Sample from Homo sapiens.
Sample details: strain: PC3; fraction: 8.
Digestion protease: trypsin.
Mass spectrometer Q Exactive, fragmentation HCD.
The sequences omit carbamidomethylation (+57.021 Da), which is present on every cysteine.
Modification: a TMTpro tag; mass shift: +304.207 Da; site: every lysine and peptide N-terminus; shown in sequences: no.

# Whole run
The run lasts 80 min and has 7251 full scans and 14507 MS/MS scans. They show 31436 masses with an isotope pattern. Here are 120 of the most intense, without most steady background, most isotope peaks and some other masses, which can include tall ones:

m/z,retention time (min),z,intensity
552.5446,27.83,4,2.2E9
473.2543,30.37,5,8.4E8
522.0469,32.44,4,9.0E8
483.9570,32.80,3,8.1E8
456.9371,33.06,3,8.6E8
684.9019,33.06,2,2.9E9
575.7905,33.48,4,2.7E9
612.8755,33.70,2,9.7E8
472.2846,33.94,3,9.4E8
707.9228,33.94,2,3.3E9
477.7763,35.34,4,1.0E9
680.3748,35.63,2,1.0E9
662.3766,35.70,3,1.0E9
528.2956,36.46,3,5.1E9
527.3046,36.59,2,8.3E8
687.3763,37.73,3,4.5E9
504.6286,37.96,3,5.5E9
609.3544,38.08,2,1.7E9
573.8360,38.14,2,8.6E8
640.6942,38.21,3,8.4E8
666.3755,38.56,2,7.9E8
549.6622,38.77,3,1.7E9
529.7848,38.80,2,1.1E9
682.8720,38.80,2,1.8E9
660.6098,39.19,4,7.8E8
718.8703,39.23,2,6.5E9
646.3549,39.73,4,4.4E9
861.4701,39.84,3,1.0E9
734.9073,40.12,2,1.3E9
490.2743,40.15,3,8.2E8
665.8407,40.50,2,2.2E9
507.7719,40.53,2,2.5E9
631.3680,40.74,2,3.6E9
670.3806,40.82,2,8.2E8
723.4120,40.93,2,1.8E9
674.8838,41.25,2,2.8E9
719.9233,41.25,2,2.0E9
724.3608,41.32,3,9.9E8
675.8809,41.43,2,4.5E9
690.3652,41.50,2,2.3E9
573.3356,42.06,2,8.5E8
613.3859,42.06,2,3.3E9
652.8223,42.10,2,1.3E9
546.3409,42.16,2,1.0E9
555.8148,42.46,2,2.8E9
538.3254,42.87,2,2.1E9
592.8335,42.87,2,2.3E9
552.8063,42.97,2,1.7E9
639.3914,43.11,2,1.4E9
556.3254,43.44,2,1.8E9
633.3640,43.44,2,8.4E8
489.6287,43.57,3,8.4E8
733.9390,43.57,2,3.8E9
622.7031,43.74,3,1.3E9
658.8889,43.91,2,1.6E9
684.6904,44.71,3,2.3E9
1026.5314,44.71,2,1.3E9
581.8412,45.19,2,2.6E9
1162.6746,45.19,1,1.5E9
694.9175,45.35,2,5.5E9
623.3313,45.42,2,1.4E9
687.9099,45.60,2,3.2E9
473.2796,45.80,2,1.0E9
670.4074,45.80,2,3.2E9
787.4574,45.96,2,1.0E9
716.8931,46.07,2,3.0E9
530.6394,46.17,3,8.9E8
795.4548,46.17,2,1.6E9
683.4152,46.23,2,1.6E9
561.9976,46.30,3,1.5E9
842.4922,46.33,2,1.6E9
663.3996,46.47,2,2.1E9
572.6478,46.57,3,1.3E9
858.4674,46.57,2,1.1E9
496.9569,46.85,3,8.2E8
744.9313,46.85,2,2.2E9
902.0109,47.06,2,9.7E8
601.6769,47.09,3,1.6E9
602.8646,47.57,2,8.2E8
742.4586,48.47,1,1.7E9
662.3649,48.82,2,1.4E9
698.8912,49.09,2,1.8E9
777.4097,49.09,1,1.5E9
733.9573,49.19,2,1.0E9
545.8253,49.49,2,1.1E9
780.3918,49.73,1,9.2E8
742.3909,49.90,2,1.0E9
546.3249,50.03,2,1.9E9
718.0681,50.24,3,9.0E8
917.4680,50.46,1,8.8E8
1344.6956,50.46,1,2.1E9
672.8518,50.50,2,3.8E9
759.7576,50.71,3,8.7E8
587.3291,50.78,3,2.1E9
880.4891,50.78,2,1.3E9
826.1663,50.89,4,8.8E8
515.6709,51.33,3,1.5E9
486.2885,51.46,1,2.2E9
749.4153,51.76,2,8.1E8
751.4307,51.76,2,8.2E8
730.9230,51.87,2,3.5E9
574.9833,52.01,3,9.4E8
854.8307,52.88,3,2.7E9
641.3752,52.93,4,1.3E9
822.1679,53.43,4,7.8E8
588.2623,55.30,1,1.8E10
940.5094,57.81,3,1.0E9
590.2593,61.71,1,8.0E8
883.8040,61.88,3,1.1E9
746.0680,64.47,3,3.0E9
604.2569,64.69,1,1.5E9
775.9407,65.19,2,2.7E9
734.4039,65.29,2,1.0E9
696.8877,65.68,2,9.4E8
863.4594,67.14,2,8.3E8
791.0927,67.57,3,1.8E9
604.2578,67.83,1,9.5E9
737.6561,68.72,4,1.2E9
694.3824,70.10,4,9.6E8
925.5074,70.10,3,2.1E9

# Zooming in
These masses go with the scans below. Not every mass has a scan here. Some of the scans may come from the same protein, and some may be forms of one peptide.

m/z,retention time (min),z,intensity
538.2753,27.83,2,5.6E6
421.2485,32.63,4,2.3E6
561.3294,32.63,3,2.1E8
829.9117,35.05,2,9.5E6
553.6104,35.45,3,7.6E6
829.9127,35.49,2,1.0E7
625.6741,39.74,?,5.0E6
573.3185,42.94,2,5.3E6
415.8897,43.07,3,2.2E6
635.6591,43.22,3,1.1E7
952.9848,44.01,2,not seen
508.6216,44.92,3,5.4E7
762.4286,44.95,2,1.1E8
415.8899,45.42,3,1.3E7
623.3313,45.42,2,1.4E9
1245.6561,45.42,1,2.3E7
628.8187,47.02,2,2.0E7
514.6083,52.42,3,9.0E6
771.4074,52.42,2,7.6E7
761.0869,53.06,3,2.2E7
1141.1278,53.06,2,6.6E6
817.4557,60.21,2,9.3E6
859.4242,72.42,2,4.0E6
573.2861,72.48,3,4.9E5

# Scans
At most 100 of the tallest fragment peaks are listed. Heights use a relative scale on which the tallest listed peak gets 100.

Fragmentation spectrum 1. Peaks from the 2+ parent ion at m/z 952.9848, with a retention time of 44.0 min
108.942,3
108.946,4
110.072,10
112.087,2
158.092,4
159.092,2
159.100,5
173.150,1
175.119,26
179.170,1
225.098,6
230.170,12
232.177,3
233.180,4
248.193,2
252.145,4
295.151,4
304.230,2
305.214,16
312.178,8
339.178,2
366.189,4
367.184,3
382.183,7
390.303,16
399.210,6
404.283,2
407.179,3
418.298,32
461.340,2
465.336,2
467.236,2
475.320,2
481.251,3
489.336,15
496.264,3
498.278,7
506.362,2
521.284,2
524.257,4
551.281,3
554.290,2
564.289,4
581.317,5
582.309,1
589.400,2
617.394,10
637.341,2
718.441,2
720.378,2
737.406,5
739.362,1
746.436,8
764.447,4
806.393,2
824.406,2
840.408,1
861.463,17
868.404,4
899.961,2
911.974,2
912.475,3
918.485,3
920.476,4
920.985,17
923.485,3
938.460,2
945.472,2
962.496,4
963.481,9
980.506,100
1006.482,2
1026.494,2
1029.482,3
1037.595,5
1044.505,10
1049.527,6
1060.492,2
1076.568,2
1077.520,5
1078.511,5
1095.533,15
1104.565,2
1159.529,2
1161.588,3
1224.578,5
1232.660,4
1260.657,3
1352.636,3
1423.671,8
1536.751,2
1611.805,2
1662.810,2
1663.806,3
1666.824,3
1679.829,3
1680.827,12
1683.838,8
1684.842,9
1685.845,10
Match: LAQEN[+0.9840]GWGVM[+15.9949]VSHR
ID confidence: 99%
From: Gamma-enolase (ENO2, P09104)
Matched peaks:
175.119 y1 +R
312.178 y2 +H
399.210 y3 +S
498.278 y4 +V
1044.505 y9
1159.529 y10 +N[+0.9840]
418.298 b1 +L
489.336 b2 +A
617.394 b3 +Q
746.436 b4 +E
861.463 b5 +N[+0.9840]
918.485 b6 +G
1104.565 b7 +W
1161.588 b8 +G
1260.657 b9 +V
158.092 y1-17
295.151 y2-17
382.183 y3-17
481.251 y4-17
581.317 y5-64
737.406 y7-64
923.485 y8-64
980.506 y9-64
1026.494 y9-18
1095.533 y10-64
1224.578 y11-64
1352.636 y12-64
1423.671 y13-64
390.303 a1
461.340 a2
589.400 a3
718.441 a4
1076.568 a7
1232.660 a9
920.985 prec-64(2+)
110.072 immonium H
112.087 immonium R-17
159.092 immonium W
305.214 whole tag

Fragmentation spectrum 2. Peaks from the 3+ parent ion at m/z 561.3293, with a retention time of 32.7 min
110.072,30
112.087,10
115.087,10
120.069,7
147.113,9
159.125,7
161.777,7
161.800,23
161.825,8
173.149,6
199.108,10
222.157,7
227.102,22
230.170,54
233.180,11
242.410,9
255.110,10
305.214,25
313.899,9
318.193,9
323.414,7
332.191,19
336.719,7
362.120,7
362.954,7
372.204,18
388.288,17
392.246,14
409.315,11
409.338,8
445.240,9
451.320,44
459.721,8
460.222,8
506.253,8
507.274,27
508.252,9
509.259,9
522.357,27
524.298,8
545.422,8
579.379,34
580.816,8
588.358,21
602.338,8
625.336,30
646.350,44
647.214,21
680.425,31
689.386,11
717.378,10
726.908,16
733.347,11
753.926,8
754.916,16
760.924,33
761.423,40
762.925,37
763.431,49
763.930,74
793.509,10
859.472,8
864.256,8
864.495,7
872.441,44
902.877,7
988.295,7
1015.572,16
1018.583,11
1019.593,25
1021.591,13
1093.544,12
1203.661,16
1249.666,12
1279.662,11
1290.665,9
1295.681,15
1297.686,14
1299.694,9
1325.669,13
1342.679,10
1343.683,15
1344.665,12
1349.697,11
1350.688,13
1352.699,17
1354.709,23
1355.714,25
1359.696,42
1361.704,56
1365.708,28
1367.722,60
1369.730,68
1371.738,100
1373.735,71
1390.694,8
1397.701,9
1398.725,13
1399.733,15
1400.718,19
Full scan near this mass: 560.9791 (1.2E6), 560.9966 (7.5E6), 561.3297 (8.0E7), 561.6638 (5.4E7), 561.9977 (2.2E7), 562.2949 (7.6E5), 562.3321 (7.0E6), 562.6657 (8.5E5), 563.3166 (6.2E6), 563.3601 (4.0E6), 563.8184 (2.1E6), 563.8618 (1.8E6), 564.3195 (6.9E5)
Match: SDRPELTGAK
ID confidence: 99%
From: Electron transfer flavoprotein subunit alpha, mitochondrial (ETFA, P13804)
Matched peaks:
451.320 y1 +K
522.357 y2 +A
579.379 y3 +G
680.425 y4 +T
793.509 y5 +L
588.358 y8(2+) +RPE
392.246 b1 +S
507.274 b2 +D
332.191 b3(2+) +R
445.240 b5(2+) +PE
580.816 b8(2+) +LTG
646.350 b3-17
372.204 b4-17(2+)
872.441 b5-17
112.087 immonium R-17
305.214 whole tag

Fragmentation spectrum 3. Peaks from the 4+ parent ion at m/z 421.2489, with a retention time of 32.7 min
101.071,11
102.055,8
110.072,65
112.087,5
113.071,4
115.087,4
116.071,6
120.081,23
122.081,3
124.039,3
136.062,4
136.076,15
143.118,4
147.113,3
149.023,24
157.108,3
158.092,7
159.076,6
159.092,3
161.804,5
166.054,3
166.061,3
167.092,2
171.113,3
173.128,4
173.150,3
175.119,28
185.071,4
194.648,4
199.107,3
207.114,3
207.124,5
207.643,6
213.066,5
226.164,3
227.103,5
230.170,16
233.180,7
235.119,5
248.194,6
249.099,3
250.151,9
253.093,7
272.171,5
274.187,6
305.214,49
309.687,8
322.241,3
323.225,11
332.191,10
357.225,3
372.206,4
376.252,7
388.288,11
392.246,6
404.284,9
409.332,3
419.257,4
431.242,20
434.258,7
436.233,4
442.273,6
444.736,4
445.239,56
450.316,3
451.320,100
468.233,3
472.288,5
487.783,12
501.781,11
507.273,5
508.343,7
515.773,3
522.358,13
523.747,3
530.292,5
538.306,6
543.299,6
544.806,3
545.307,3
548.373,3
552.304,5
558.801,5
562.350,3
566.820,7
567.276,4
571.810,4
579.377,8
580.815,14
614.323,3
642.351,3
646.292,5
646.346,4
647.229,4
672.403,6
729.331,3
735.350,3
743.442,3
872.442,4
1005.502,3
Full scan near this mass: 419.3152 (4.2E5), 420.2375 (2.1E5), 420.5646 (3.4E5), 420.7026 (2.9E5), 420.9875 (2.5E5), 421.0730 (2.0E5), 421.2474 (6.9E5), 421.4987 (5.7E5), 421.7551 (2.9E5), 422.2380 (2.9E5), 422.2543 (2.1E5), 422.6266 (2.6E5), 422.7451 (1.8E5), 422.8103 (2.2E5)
Same neutral mass as scan 2, at another charge and at about the same time. The peaks in common include that scan's b1, b2, b3(2+), b5(2+), b8(2+), y1, y2 and y3.
Match: SDRPELTGAK
ID confidence: 99%
From: Electron transfer flavoprotein subunit alpha, mitochondrial (ETFA, P13804)
Matched peaks:
451.320 y1 +K
226.164 y1(2+)
522.358 y2 +A
579.377 y3 +G
392.246 b1 +S
507.273 b2 +D
332.191 b3(2+) +R
445.239 b5(2+) +PE
501.781 b6(2+) +L
552.304 b7(2+) +T
580.815 b8(2+) +G
562.350 y3-17
646.346 b3-17
372.206 b4-17(2+)
872.442 b5-17
436.233 b5-18(2+)
543.299 b7-18(2+)
571.810 b8-18(2+)
102.055 immonium E
112.087 immonium R-17
305.214 whole tag

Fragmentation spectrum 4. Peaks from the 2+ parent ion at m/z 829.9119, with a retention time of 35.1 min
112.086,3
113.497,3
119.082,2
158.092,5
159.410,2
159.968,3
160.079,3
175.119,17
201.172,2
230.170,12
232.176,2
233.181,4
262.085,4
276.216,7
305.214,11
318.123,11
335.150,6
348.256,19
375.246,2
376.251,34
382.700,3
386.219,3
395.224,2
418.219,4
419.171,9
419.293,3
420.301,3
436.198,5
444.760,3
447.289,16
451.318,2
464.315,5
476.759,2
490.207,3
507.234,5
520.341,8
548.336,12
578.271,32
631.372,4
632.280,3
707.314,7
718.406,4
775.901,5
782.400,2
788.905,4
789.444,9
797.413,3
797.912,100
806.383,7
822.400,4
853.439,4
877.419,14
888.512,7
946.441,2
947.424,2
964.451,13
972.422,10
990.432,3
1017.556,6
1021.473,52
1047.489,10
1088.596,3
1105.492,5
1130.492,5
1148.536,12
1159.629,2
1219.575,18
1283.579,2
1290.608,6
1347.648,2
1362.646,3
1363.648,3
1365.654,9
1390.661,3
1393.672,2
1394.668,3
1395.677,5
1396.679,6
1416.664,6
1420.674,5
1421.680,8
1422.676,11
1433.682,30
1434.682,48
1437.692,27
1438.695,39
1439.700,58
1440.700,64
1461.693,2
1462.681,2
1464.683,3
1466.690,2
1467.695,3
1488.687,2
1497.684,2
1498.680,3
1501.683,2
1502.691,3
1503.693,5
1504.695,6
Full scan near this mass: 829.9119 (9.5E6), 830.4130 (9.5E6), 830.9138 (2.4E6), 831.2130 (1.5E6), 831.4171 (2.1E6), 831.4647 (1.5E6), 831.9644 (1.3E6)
Match: AATM[+15.9949]SAVEAATCR
ID confidence: 99%
From: Pyrroline-5-carboxylate reductase 3 (PYCR3, Q53H96)
Matched peaks:
175.119 y1 +R
335.150 y2 +C
436.198 y3 +T
507.234 y4 +A
578.271 y5 +A
707.314 y6 +E
806.383 y7 +V
877.419 y8 +A
964.451 y9 +S
1283.579 y12 +ATM[+15.9949]
376.251 b1 +A
447.289 b2 +A
548.336 b3 +T
782.400 b5 +M[+15.9949]S
853.439 b6 +A
158.092 y1-17
318.123 y2-17
419.171 y3-17
490.207 y4-17
946.441 y9-18
947.424 y9-17
1047.489 y10-64
1148.536 y11-64
1219.575 y12-64
631.372 b4-64
718.406 b5-64
789.444 b6-64
888.512 b7-64
1017.556 b8-64
1088.596 b9-64
1159.629 b10-64
1466.690 b12-18
348.256 a1
419.293 a2
520.341 a3
797.912 prec-64(2+)
112.086 immonium R-17
305.214 whole tag
1467.695 b12-18 isotope

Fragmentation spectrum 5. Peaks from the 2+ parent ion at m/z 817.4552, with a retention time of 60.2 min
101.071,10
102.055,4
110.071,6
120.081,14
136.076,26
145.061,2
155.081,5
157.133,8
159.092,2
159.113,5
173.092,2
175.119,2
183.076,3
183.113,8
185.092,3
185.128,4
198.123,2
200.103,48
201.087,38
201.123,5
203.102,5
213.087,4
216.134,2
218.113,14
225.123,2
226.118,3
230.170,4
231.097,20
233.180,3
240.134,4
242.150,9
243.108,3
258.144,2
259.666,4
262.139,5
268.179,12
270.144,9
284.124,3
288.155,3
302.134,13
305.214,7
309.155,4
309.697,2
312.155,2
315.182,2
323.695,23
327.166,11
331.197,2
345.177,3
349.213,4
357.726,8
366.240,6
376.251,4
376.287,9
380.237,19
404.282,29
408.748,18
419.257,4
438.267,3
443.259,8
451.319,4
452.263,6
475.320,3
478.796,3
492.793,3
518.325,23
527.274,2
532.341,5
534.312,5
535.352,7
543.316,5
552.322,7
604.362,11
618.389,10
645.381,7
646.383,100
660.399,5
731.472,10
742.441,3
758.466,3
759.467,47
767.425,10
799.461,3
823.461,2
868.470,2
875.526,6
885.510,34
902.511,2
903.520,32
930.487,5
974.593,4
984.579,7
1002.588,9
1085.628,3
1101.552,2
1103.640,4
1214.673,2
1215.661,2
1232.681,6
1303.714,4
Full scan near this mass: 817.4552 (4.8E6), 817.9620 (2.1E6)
Match: VNQIGSVTEAIQA
ID confidence: 99%
From: Gamma-enolase (ENO2, P09104)
Matched peaks:
218.113 y2 +QA
331.197 y3 +I
404.282 b1 +V
518.325 b2 +N
646.383 b3 +Q
759.467 b4 +I
903.520 b6 +GS
1002.588 b7 +V
1103.640 b8 +T
1232.681 b9 +E
1303.714 b10 +A
200.103 y2-18
201.087 y2-17
742.441 b4-17
799.461 b5-17
885.510 b6-18
984.579 b7-18
1085.628 b8-18
1214.673 b9-18
1215.661 b9-17
376.287 a1
618.389 a3
731.472 a4
875.526 a6
974.593 a7
145.061 int GS
157.133 int AI-28
183.113 int VT-18
185.128 int AI
201.123 int VT
203.102 int TE-28
213.087 int TE-18
231.097 int TE
240.134 int IGS-18
242.150 int QI
243.108 int NQ
258.144 int IGS
270.144 int SVT-18
284.124 int TEA-18
288.155 int SVT
302.134 int TEA
345.177 int GSVT
101.071 immonium Q
102.055 immonium E
305.214 whole tag

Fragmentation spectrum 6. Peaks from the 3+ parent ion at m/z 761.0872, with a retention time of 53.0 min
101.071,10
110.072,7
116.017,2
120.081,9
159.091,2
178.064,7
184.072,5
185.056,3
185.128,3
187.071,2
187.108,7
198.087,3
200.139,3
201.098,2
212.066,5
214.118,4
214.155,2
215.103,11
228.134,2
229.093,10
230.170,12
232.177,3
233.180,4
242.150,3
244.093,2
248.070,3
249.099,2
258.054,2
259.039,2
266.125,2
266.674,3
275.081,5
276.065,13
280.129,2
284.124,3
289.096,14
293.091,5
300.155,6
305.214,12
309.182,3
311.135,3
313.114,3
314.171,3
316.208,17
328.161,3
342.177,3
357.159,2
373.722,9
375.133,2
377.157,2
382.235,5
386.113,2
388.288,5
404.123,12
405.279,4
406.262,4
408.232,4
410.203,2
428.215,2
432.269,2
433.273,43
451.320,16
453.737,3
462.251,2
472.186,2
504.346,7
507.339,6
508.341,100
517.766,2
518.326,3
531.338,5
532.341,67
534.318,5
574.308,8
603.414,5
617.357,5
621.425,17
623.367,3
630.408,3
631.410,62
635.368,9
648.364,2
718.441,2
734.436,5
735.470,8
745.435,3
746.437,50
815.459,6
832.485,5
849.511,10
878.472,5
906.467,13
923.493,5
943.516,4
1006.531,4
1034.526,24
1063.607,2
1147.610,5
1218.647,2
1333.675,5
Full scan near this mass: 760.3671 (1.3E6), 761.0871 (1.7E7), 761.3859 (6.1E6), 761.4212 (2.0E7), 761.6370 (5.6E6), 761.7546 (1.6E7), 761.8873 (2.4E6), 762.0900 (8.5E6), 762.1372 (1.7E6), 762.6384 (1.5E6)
Match: QVVDCQLADVNNIGK
ID confidence: 99%
From: Cytosol aminopeptidase (LAP3, P28838)
Matched peaks:
451.320 y1 +K
508.341 y2 +G
621.425 y3 +I
735.470 y4 +N
849.511 y5 +N
1063.607 y7 +DV
433.273 b1 +Q
532.341 b2 +V
631.410 b3 +V
746.437 b4 +D
906.467 b5 +C
1034.526 b6 +Q
1147.610 b7 +L
1218.647 b8 +A
1333.675 b9 +D
718.441 y4-17
832.485 y5-17
405.279 a1
504.346 a2
603.414 a3
878.472 a5
1006.531 a6
185.128 int LA
187.071 int AD
187.108 int VD-28
200.139 int NI-28
201.098 int NN-28
214.118 int VN
214.155 int QL-28
215.103 int VD
228.134 int NI
229.093 int NN
242.150 int QL
248.070 int DC-28
276.065 int DC
289.096 int CQ
300.155 int LAD
314.171 int VVD
328.161 int VNN
342.177 int NNI
375.133 int VDC
404.123 int DCQ
428.215 int QLAD
101.071 immonium Q
305.214 whole tag

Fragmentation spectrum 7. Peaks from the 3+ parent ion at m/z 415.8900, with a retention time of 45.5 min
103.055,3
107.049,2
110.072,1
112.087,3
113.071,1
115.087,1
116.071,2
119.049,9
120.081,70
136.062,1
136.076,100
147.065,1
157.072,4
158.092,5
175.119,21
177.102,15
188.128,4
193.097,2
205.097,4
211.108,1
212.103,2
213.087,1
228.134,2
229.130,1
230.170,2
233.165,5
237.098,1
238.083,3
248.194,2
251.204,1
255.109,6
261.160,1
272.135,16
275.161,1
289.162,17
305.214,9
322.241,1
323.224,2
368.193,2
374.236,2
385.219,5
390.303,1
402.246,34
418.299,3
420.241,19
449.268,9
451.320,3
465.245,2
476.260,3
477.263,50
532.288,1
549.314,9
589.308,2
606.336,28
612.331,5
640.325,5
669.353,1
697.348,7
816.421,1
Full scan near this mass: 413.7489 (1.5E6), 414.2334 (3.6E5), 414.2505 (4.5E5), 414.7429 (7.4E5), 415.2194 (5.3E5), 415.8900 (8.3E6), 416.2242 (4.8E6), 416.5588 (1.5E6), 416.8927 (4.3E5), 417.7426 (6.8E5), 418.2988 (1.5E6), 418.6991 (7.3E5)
Match: N[+0.9840]GYGFINR
ID confidence: 99%
From: Y-box-binding protein 1 (YBX1, P67809) (or a close relative)
Matched peaks:
175.119 y1 +R
289.162 y2 +N
402.246 y3 +I
549.314 y4 +F
275.161 y4(2+)
606.336 y5 +G
420.241 b1 +N[+0.9840]
477.263 b2 +G
640.325 b3 +Y
697.348 b4 +G
158.092 y1-17
272.135 y2-17
385.219 y3-17
532.288 y4-17
589.308 y5-17
449.268 a2
612.331 a3
669.353 a4
177.102 int GF-28
205.097 int GF
228.134 int IN
233.165 int FI-28
261.160 int FI
112.087 immonium R-17
120.081 immonium F
136.076 immonium Y
305.214 whole tag

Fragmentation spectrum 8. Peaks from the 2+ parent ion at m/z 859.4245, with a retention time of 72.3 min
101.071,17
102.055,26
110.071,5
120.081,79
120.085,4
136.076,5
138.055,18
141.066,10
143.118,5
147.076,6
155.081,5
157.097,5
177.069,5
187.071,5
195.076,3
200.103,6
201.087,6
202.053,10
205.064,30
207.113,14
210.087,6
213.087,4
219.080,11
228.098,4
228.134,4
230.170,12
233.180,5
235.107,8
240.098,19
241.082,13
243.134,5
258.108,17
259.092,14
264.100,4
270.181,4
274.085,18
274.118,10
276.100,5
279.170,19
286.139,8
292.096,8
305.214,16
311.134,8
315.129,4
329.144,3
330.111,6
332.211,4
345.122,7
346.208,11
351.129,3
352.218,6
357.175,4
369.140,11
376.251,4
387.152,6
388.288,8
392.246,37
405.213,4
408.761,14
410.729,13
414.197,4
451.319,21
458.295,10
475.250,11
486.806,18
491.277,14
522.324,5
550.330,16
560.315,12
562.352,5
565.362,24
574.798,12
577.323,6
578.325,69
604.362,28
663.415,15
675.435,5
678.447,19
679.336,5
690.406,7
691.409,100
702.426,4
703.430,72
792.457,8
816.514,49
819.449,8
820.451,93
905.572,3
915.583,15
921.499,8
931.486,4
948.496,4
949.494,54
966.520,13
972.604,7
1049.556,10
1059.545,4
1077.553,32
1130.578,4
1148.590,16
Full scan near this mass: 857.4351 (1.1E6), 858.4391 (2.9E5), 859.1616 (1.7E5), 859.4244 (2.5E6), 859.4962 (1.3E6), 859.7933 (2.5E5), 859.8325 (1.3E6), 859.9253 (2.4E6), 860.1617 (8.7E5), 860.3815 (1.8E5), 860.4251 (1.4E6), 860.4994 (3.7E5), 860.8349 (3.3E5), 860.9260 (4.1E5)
Match: SWIEEQAM[+15.9949]GSFL
ID confidence: 99%
From: Cytosol aminopeptidase (LAP3, P28838)
Matched peaks:
279.170 y2 +FL
392.246 b1 +S
578.325 b2 +W
691.409 b3 +I
820.451 b4 +E
949.494 b5 +E
1077.553 b6 +Q
1148.590 b7 +A
405.213 y4-18
560.315 b2-18
931.486 b5-18
1059.545 b6-18
1130.578 b7-18
550.330 a2
663.415 a3
792.457 a4
921.499 a5
1049.556 a6
274.085 int M[+15.9949]GS-18
276.100 int AM[+15.9949]G
292.096 int M[+15.9949]GS
311.134 int EQA-18
329.144 int EQA
369.140 int EEQ-18
387.152 int EEQ
101.071 immonium Q
102.055 immonium E
120.081 immonium F
305.214 whole tag

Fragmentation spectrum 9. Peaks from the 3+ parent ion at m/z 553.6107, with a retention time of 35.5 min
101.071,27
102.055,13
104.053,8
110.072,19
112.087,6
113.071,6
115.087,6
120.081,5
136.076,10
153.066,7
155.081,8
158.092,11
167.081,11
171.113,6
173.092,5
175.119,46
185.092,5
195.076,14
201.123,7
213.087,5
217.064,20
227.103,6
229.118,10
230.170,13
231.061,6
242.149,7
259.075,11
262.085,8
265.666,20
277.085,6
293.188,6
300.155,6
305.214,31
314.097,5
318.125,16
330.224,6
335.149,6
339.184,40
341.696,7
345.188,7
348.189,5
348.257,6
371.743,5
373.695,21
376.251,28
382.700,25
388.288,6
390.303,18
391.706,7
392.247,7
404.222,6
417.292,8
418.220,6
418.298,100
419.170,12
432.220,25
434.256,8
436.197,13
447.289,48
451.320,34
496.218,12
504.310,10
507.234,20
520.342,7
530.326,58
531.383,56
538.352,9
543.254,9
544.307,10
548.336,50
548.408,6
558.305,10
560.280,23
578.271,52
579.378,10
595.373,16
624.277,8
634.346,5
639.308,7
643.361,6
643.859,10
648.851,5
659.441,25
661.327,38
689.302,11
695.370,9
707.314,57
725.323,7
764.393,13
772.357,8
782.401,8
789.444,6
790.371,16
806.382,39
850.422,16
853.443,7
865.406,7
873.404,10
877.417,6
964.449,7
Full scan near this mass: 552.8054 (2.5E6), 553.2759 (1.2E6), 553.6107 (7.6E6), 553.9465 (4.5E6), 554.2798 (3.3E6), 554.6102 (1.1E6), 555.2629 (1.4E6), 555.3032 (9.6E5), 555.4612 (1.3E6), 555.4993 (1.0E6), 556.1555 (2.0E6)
Same neutral mass as scan 4, in a different charge state and at about the same time. Recurring here: scan 4's y2, y3, y4, y5, y6, y7, y8 and y9.
Match: AATM[+15.9949]SAVEAATCR
ID confidence: 99%
From: Pyrroline-5-carboxylate reductase 3 (PYCR3, Q53H96)
Matched peaks:
175.119 y1 +R
335.149 y2 +C
436.197 y3 +T
507.234 y4 +A
578.271 y5 +A
707.314 y6 +E
806.382 y7 +V
877.417 y8 +A
964.449 y9 +S
376.251 b1 +A
447.289 b2 +A
548.336 b3 +T
695.370 b4 +M[+15.9949]
782.401 b5 +S
853.443 b6 +A
158.092 y1-17
318.125 y2-17
419.170 y3-17
689.302 y6-18
530.326 b3-18
764.393 b5-18
789.444 b6-64
348.257 a1
520.342 a3
300.155 int AVE
102.055 immonium E
104.053 immonium M
112.087 immonium R-17
305.214 whole tag

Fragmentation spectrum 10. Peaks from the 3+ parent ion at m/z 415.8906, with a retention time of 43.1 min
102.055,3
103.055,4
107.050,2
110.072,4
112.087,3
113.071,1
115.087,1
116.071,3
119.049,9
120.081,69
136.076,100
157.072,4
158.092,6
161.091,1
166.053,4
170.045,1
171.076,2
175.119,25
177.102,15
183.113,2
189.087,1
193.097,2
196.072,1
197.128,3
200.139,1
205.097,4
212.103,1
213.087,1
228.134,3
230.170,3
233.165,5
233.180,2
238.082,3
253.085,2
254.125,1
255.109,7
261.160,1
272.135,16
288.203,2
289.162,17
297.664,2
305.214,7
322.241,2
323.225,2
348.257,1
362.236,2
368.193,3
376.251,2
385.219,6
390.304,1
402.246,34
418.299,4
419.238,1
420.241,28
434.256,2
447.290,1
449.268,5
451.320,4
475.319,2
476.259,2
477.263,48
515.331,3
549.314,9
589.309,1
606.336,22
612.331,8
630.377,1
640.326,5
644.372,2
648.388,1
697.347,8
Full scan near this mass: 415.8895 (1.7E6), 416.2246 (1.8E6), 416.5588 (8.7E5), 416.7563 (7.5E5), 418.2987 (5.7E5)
Same precursor as scan 7, but 2 min earlier. Shared peaks include scan 7's b2, b3, b4, y1, y2, y3, y4 and y5.
Match: N[+0.9840]GYGFINR
ID confidence: 99%
From: Y-box-binding protein 1 (YBX1, P67809) (or a close relative)
Matched peaks:
175.119 y1 +R
289.162 y2 +N
402.246 y3 +I
549.314 y4 +F
606.336 y5 +G
420.241 b1 +N[+0.9840]
477.263 b2 +G
640.326 b3 +Y
697.347 b4 +G
158.092 y1-17
272.135 y2-17
385.219 y3-17
589.309 y5-17
449.268 a2
612.331 a3
177.102 int GF-28
200.139 int IN-28
205.097 int GF
228.134 int IN
233.165 int FI-28
261.160 int FI
112.087 immonium R-17
120.081 immonium F
136.076 immonium Y
305.214 whole tag

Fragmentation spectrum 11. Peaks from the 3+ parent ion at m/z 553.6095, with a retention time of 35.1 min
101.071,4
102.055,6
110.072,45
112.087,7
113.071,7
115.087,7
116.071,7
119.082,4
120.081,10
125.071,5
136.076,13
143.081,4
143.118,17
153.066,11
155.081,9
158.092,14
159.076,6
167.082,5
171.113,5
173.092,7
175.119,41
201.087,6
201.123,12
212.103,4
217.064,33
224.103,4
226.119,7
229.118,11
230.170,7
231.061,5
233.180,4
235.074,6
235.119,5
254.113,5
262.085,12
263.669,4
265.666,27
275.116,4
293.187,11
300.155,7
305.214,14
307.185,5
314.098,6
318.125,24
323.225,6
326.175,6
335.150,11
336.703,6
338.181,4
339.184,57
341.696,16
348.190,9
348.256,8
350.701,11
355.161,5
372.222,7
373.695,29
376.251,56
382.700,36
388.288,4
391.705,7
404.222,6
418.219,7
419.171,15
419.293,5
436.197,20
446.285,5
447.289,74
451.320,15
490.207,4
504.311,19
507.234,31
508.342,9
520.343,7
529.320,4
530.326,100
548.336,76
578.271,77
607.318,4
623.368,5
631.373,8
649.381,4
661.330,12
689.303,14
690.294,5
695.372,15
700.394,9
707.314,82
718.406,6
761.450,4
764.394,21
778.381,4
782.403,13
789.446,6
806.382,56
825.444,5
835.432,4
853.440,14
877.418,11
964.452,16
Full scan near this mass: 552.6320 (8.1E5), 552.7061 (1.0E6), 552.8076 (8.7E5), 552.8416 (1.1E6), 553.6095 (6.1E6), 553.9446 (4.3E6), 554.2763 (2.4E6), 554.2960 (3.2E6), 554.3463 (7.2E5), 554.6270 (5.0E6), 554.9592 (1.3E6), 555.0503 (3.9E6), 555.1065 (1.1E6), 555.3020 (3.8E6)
Same neutral mass as scan 4, at another charge and at about the same time. The peaks in common include scan 4's y2, y3, y4, y5, y6, y7, y8 and y9.
Match: AATM[+15.9949]SAVEAATCR
ID confidence: 99%
From: Pyrroline-5-carboxylate reductase 3 (PYCR3, Q53H96)
Matched peaks:
175.119 y1 +R
335.150 y2 +C
436.197 y3 +T
507.234 y4 +A
578.271 y5 +A
707.314 y6 +E
806.382 y7 +V
877.418 y8 +A
964.452 y9 +S
376.251 b1 +A
447.289 b2 +A
548.336 b3 +T
695.372 b4 +M[+15.9949]
782.403 b5 +S
853.440 b6 +A
158.092 y1-17
318.125 y2-17
419.171 y3-17
490.207 y4-17
689.303 y6-18
690.294 y6-17
530.326 b3-18
631.373 b4-64
718.406 b5-64
764.394 b5-18
789.446 b6-64
835.432 b6-18
348.256 a1
419.293 a2
520.343 a3
825.444 a6
115.087 int AA-28
143.081 int AA
143.118 int AV-28
155.081 int AT-18
159.076 int SA
171.113 int AV
173.092 int AT
201.087 int EA
201.123 int VE-28
217.064 int M[+15.9949]S-18
229.118 int VE
235.074 int M[+15.9949]S
262.085 int TC
300.155 int AVE
102.055 immonium E
112.087 immonium R-17
305.214 whole tag

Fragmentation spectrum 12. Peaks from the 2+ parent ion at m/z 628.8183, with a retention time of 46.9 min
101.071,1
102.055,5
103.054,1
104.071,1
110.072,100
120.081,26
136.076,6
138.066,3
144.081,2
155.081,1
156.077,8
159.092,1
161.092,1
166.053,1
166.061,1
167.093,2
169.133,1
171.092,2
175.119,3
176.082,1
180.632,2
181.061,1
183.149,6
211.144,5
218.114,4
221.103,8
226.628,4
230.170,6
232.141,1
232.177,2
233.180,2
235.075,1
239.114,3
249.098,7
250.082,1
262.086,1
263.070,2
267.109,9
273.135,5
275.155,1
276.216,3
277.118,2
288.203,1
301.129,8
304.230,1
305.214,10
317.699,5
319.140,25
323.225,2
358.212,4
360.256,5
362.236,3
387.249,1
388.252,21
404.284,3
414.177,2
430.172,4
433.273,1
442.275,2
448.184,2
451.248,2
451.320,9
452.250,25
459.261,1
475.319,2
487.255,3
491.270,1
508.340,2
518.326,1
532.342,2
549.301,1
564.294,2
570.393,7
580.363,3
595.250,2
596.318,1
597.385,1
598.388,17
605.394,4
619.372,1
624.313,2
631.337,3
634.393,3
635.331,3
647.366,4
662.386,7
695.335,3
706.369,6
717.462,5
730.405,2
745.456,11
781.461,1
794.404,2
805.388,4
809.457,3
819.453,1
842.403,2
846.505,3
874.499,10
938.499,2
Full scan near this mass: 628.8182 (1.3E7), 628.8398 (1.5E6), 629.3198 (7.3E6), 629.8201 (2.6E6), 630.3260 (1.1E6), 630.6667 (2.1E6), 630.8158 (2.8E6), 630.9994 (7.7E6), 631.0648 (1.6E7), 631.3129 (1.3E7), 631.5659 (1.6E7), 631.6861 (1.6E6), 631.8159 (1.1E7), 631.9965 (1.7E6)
Match: M[+15.9949]PLFEHY
ID confidence: 95%
From: Cytosol aminopeptidase (LAP3, P28838)
Matched peaks:
319.140 y2 +HY
448.184 y3 +E
595.250 y4 +F
805.388 y6 +PL
452.250 b1 +M[+15.9949]
549.301 b2 +P
662.386 b3 +L
809.457 b4 +F
938.499 b5 +E
301.129 y2-18
430.172 y3-18
598.388 b3-64
745.456 b4-64
874.499 b5-64
634.393 a3
781.461 a4
183.149 int PL-28
211.144 int PL
239.114 int EH-28
249.098 int EH-18
267.109 int EH
277.118 int FE
358.212 int PLF
414.177 int FEH
487.255 int PLFE
624.313 int PLFEH
102.055 immonium E
110.072 immonium H
120.081 immonium F
136.076 immonium Y
305.214 whole tag

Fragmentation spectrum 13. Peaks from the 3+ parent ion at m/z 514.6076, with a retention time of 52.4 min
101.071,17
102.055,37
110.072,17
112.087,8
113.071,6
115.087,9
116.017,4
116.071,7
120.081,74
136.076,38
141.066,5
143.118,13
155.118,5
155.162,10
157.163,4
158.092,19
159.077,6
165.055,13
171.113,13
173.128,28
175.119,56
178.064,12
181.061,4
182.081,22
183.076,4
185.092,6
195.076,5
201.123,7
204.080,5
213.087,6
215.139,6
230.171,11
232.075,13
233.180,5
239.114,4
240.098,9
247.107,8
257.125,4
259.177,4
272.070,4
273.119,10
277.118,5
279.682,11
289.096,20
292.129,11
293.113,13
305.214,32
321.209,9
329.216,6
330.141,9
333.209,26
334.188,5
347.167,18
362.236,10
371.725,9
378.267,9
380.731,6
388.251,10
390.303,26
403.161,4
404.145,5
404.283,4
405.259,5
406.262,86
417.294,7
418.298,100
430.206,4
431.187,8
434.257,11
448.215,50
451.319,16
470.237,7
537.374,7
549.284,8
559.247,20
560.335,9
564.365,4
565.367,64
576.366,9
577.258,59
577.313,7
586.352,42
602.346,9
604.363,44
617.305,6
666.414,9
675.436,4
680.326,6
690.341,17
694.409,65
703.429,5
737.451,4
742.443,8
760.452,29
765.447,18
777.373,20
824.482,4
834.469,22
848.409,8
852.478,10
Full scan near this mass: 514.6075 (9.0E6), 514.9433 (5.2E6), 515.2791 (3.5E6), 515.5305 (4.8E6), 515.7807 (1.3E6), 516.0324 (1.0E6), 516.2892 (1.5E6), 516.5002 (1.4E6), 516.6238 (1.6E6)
Match: LFEASIETGDR
ID confidence: 99%
From: Cytosol aminopeptidase (LAP3, P28838)
Matched peaks:
175.119 y1 +R
347.167 y3 +GD
448.215 y4 +T
577.258 y5 +E
690.341 y6 +I
777.373 y7 +S
848.409 y8 +A
418.298 b1 +L
565.367 b2 +F
694.409 b3 +E
765.447 b4 +A
852.478 b5 +S
158.092 y1-17
273.119 y2-17
330.141 y3-17
430.206 y4-18
431.187 y4-17
559.247 y5-18
834.469 b5-18
390.303 a1
537.374 a2
666.414 a3
737.451 a4
824.482 a5
141.066 int AS-18
159.077 int AS
173.128 int SI-28
201.123 int SI
277.118 int FE
102.055 immonium E
112.087 immonium R-17
120.081 immonium F
305.214 whole tag

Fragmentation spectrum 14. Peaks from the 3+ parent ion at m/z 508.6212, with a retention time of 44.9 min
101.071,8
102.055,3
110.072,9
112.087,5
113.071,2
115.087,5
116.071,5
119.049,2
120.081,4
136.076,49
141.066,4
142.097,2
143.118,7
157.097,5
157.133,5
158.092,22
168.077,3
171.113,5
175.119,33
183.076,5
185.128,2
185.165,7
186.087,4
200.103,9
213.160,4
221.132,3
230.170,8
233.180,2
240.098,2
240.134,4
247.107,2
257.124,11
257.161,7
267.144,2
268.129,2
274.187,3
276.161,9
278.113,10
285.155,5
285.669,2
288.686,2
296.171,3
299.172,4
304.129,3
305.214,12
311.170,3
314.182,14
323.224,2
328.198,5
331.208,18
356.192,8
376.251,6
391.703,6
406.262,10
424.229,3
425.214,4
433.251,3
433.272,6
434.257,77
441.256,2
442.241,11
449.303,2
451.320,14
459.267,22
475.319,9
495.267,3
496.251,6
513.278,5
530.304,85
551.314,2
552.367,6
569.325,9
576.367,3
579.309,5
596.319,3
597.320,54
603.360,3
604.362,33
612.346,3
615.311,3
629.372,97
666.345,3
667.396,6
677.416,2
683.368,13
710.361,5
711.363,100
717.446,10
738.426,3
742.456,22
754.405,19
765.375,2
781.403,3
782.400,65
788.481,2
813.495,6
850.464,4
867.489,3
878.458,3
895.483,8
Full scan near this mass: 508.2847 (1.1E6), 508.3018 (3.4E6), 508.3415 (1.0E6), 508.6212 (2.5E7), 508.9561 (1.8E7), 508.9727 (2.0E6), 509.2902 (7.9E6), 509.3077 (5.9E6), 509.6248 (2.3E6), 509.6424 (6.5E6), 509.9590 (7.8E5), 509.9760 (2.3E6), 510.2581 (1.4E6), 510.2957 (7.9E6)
Match: EYNALVAQGVR
ID confidence: 99%
From: Mth938 domain-containing protein (AAMDC, Q9H7C9)
Matched peaks:
175.119 y1 +R
274.187 y2 +V
331.208 y3 +G
459.267 y4 +Q
530.304 y5 +A
629.372 y6 +V
742.456 y7 +L
813.495 y8 +A
434.257 b1 +E
597.320 b2 +Y
711.363 b3 +N
782.400 b4 +A
895.483 b5 +L
158.092 y1-17
257.161 y2-17
314.182 y3-17
441.256 y4-18
442.241 y4-17
513.278 y5-17
612.346 y6-17
579.309 b2-18
765.375 b4-17
878.458 b5-17
406.262 a1
569.325 a2
683.368 a3
754.405 a4
867.489 a5
143.118 int VA-28
157.097 int GV
157.133 int AL-28
171.113 int VA
185.128 int AL
185.165 int LV-28
186.087 int NA
200.103 int AQ
213.160 int LV
257.124 int AQG
278.113 int YN
285.155 int QGV
299.172 int NAL
356.192 int VAQG
101.071 immonium Q
102.055 immonium E
112.087 immonium R-17
136.076 immonium Y
305.214 whole tag

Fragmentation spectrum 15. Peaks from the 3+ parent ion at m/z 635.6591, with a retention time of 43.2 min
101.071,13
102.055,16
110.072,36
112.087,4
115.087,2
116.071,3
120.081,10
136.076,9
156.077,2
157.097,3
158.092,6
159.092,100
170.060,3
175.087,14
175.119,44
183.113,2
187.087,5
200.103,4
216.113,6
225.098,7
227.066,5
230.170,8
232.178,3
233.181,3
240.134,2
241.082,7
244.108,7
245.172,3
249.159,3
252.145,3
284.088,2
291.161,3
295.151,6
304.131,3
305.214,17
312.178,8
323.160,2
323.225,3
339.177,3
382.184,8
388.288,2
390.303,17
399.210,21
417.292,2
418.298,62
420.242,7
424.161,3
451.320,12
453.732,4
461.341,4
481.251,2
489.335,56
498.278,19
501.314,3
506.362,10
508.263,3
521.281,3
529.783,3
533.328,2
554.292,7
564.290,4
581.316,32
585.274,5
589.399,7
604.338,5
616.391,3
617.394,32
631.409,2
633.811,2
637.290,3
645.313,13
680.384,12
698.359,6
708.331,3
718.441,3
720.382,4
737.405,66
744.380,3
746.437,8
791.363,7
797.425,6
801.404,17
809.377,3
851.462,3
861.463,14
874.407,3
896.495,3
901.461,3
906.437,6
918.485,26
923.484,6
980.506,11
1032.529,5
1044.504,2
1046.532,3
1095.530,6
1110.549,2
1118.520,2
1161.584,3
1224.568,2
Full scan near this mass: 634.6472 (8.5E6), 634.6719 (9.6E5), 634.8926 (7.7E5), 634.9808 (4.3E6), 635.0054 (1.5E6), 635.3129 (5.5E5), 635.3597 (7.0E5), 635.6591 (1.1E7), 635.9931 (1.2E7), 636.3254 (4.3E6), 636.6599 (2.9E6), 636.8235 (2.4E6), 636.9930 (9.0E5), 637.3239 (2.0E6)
The same neutral mass as scan 1, in a different charge state. The peaks in common include that scan's b5, b6, b8, y1, y2, y3, y4 and y9.
Match: LAQEN[+0.9840]GWGVM[+15.9949]VSHR
ID confidence: 99%
From: Gamma-enolase (ENO2, P09104)
Matched peaks:
175.119 y1 +R
312.178 y2 +H
399.210 y3 +S
498.278 y4 +V
645.313 y5 +M[+15.9949]
323.160 y5(2+)
744.380 y6 +V
801.404 y7 +G
1044.504 y9 +GW
418.298 b1 +L
489.335 b2 +A
617.394 b3 +Q
746.437 b4 +E
861.463 b5 +N[+0.9840]
918.485 b6 +G
1161.584 b8 +WG
158.092 y1-17
295.151 y2-17
382.184 y3-17
481.251 y4-17
581.316 y5-64
291.161 y5-64(2+)
680.384 y6-64
737.405 y7-64
923.484 y8-64
980.506 y9-64
1095.530 y10-64
1224.568 y11-64
901.461 b6-17
390.303 a1
461.341 a2
589.399 a3
718.441 a4
157.097 int GV
200.103 int AQ
216.113 int GW-28
225.098 int SH
244.108 int GW
304.131 int GVM[+15.9949]
101.071 immonium Q
102.055 immonium E
110.072 immonium H
112.087 immonium R-17
159.092 immonium W
305.214 whole tag

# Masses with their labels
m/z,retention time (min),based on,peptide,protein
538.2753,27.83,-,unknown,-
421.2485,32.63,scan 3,SDRPELTGAK,ETFA
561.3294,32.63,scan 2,SDRPELTGAK,ETFA
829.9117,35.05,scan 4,AATM[+15.9949]SAVEAATCR,PYCR3
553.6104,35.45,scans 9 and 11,AATM[+15.9949]SAVEAATCR,PYCR3
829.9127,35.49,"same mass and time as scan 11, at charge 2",AATM[+15.9949]SAVEAATCR,PYCR3
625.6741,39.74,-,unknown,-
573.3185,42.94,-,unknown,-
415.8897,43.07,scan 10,N[+0.9840]GYGFINR,YBX1 (or a close relative)
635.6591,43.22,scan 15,LAQEN[+0.9840]GWGVM[+15.9949]VSHR,ENO2
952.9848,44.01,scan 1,LAQEN[+0.9840]GWGVM[+15.9949]VSHR,ENO2
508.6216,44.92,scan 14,EYNALVAQGVR,AAMDC
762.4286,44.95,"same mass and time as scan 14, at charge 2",EYNALVAQGVR,AAMDC
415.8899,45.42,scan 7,N[+0.9840]GYGFINR,YBX1 (or a close relative)
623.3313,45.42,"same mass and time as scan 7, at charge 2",N[+0.9840]GYGFINR,YBX1 (or a close relative)
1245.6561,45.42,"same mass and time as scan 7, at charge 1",N[+0.9840]GYGFINR,YBX1 (or a close relative)
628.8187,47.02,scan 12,M[+15.9949]PLFEHY,LAP3
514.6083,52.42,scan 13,LFEASIETGDR,LAP3
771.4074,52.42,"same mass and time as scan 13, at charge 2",LFEASIETGDR,LAP3
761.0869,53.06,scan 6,QVVDCQLADVNNIGK,LAP3
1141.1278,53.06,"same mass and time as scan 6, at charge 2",QVVDCQLADVNNIGK,LAP3
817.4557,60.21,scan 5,VNQIGSVTEAIQA,ENO2
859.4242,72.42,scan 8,SWIEEQAM[+15.9949]GSFL,LAP3
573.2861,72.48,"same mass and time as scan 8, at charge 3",SWIEEQAM[+15.9949]GSFL,LAP3

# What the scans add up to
- Scans 1, 5 and 15: 2 peptides of Gamma-enolase (ENO2, P09104). These scans cover residues 344-356 and 359-372 of its 434 residues.
- Scans 6, 8, 12 and 13: 4 peptides of Cytosol aminopeptidase (LAP3, P28838). These scans cover residues 238-249, 418-428, 432-438 and 441-455 of its 519 residues.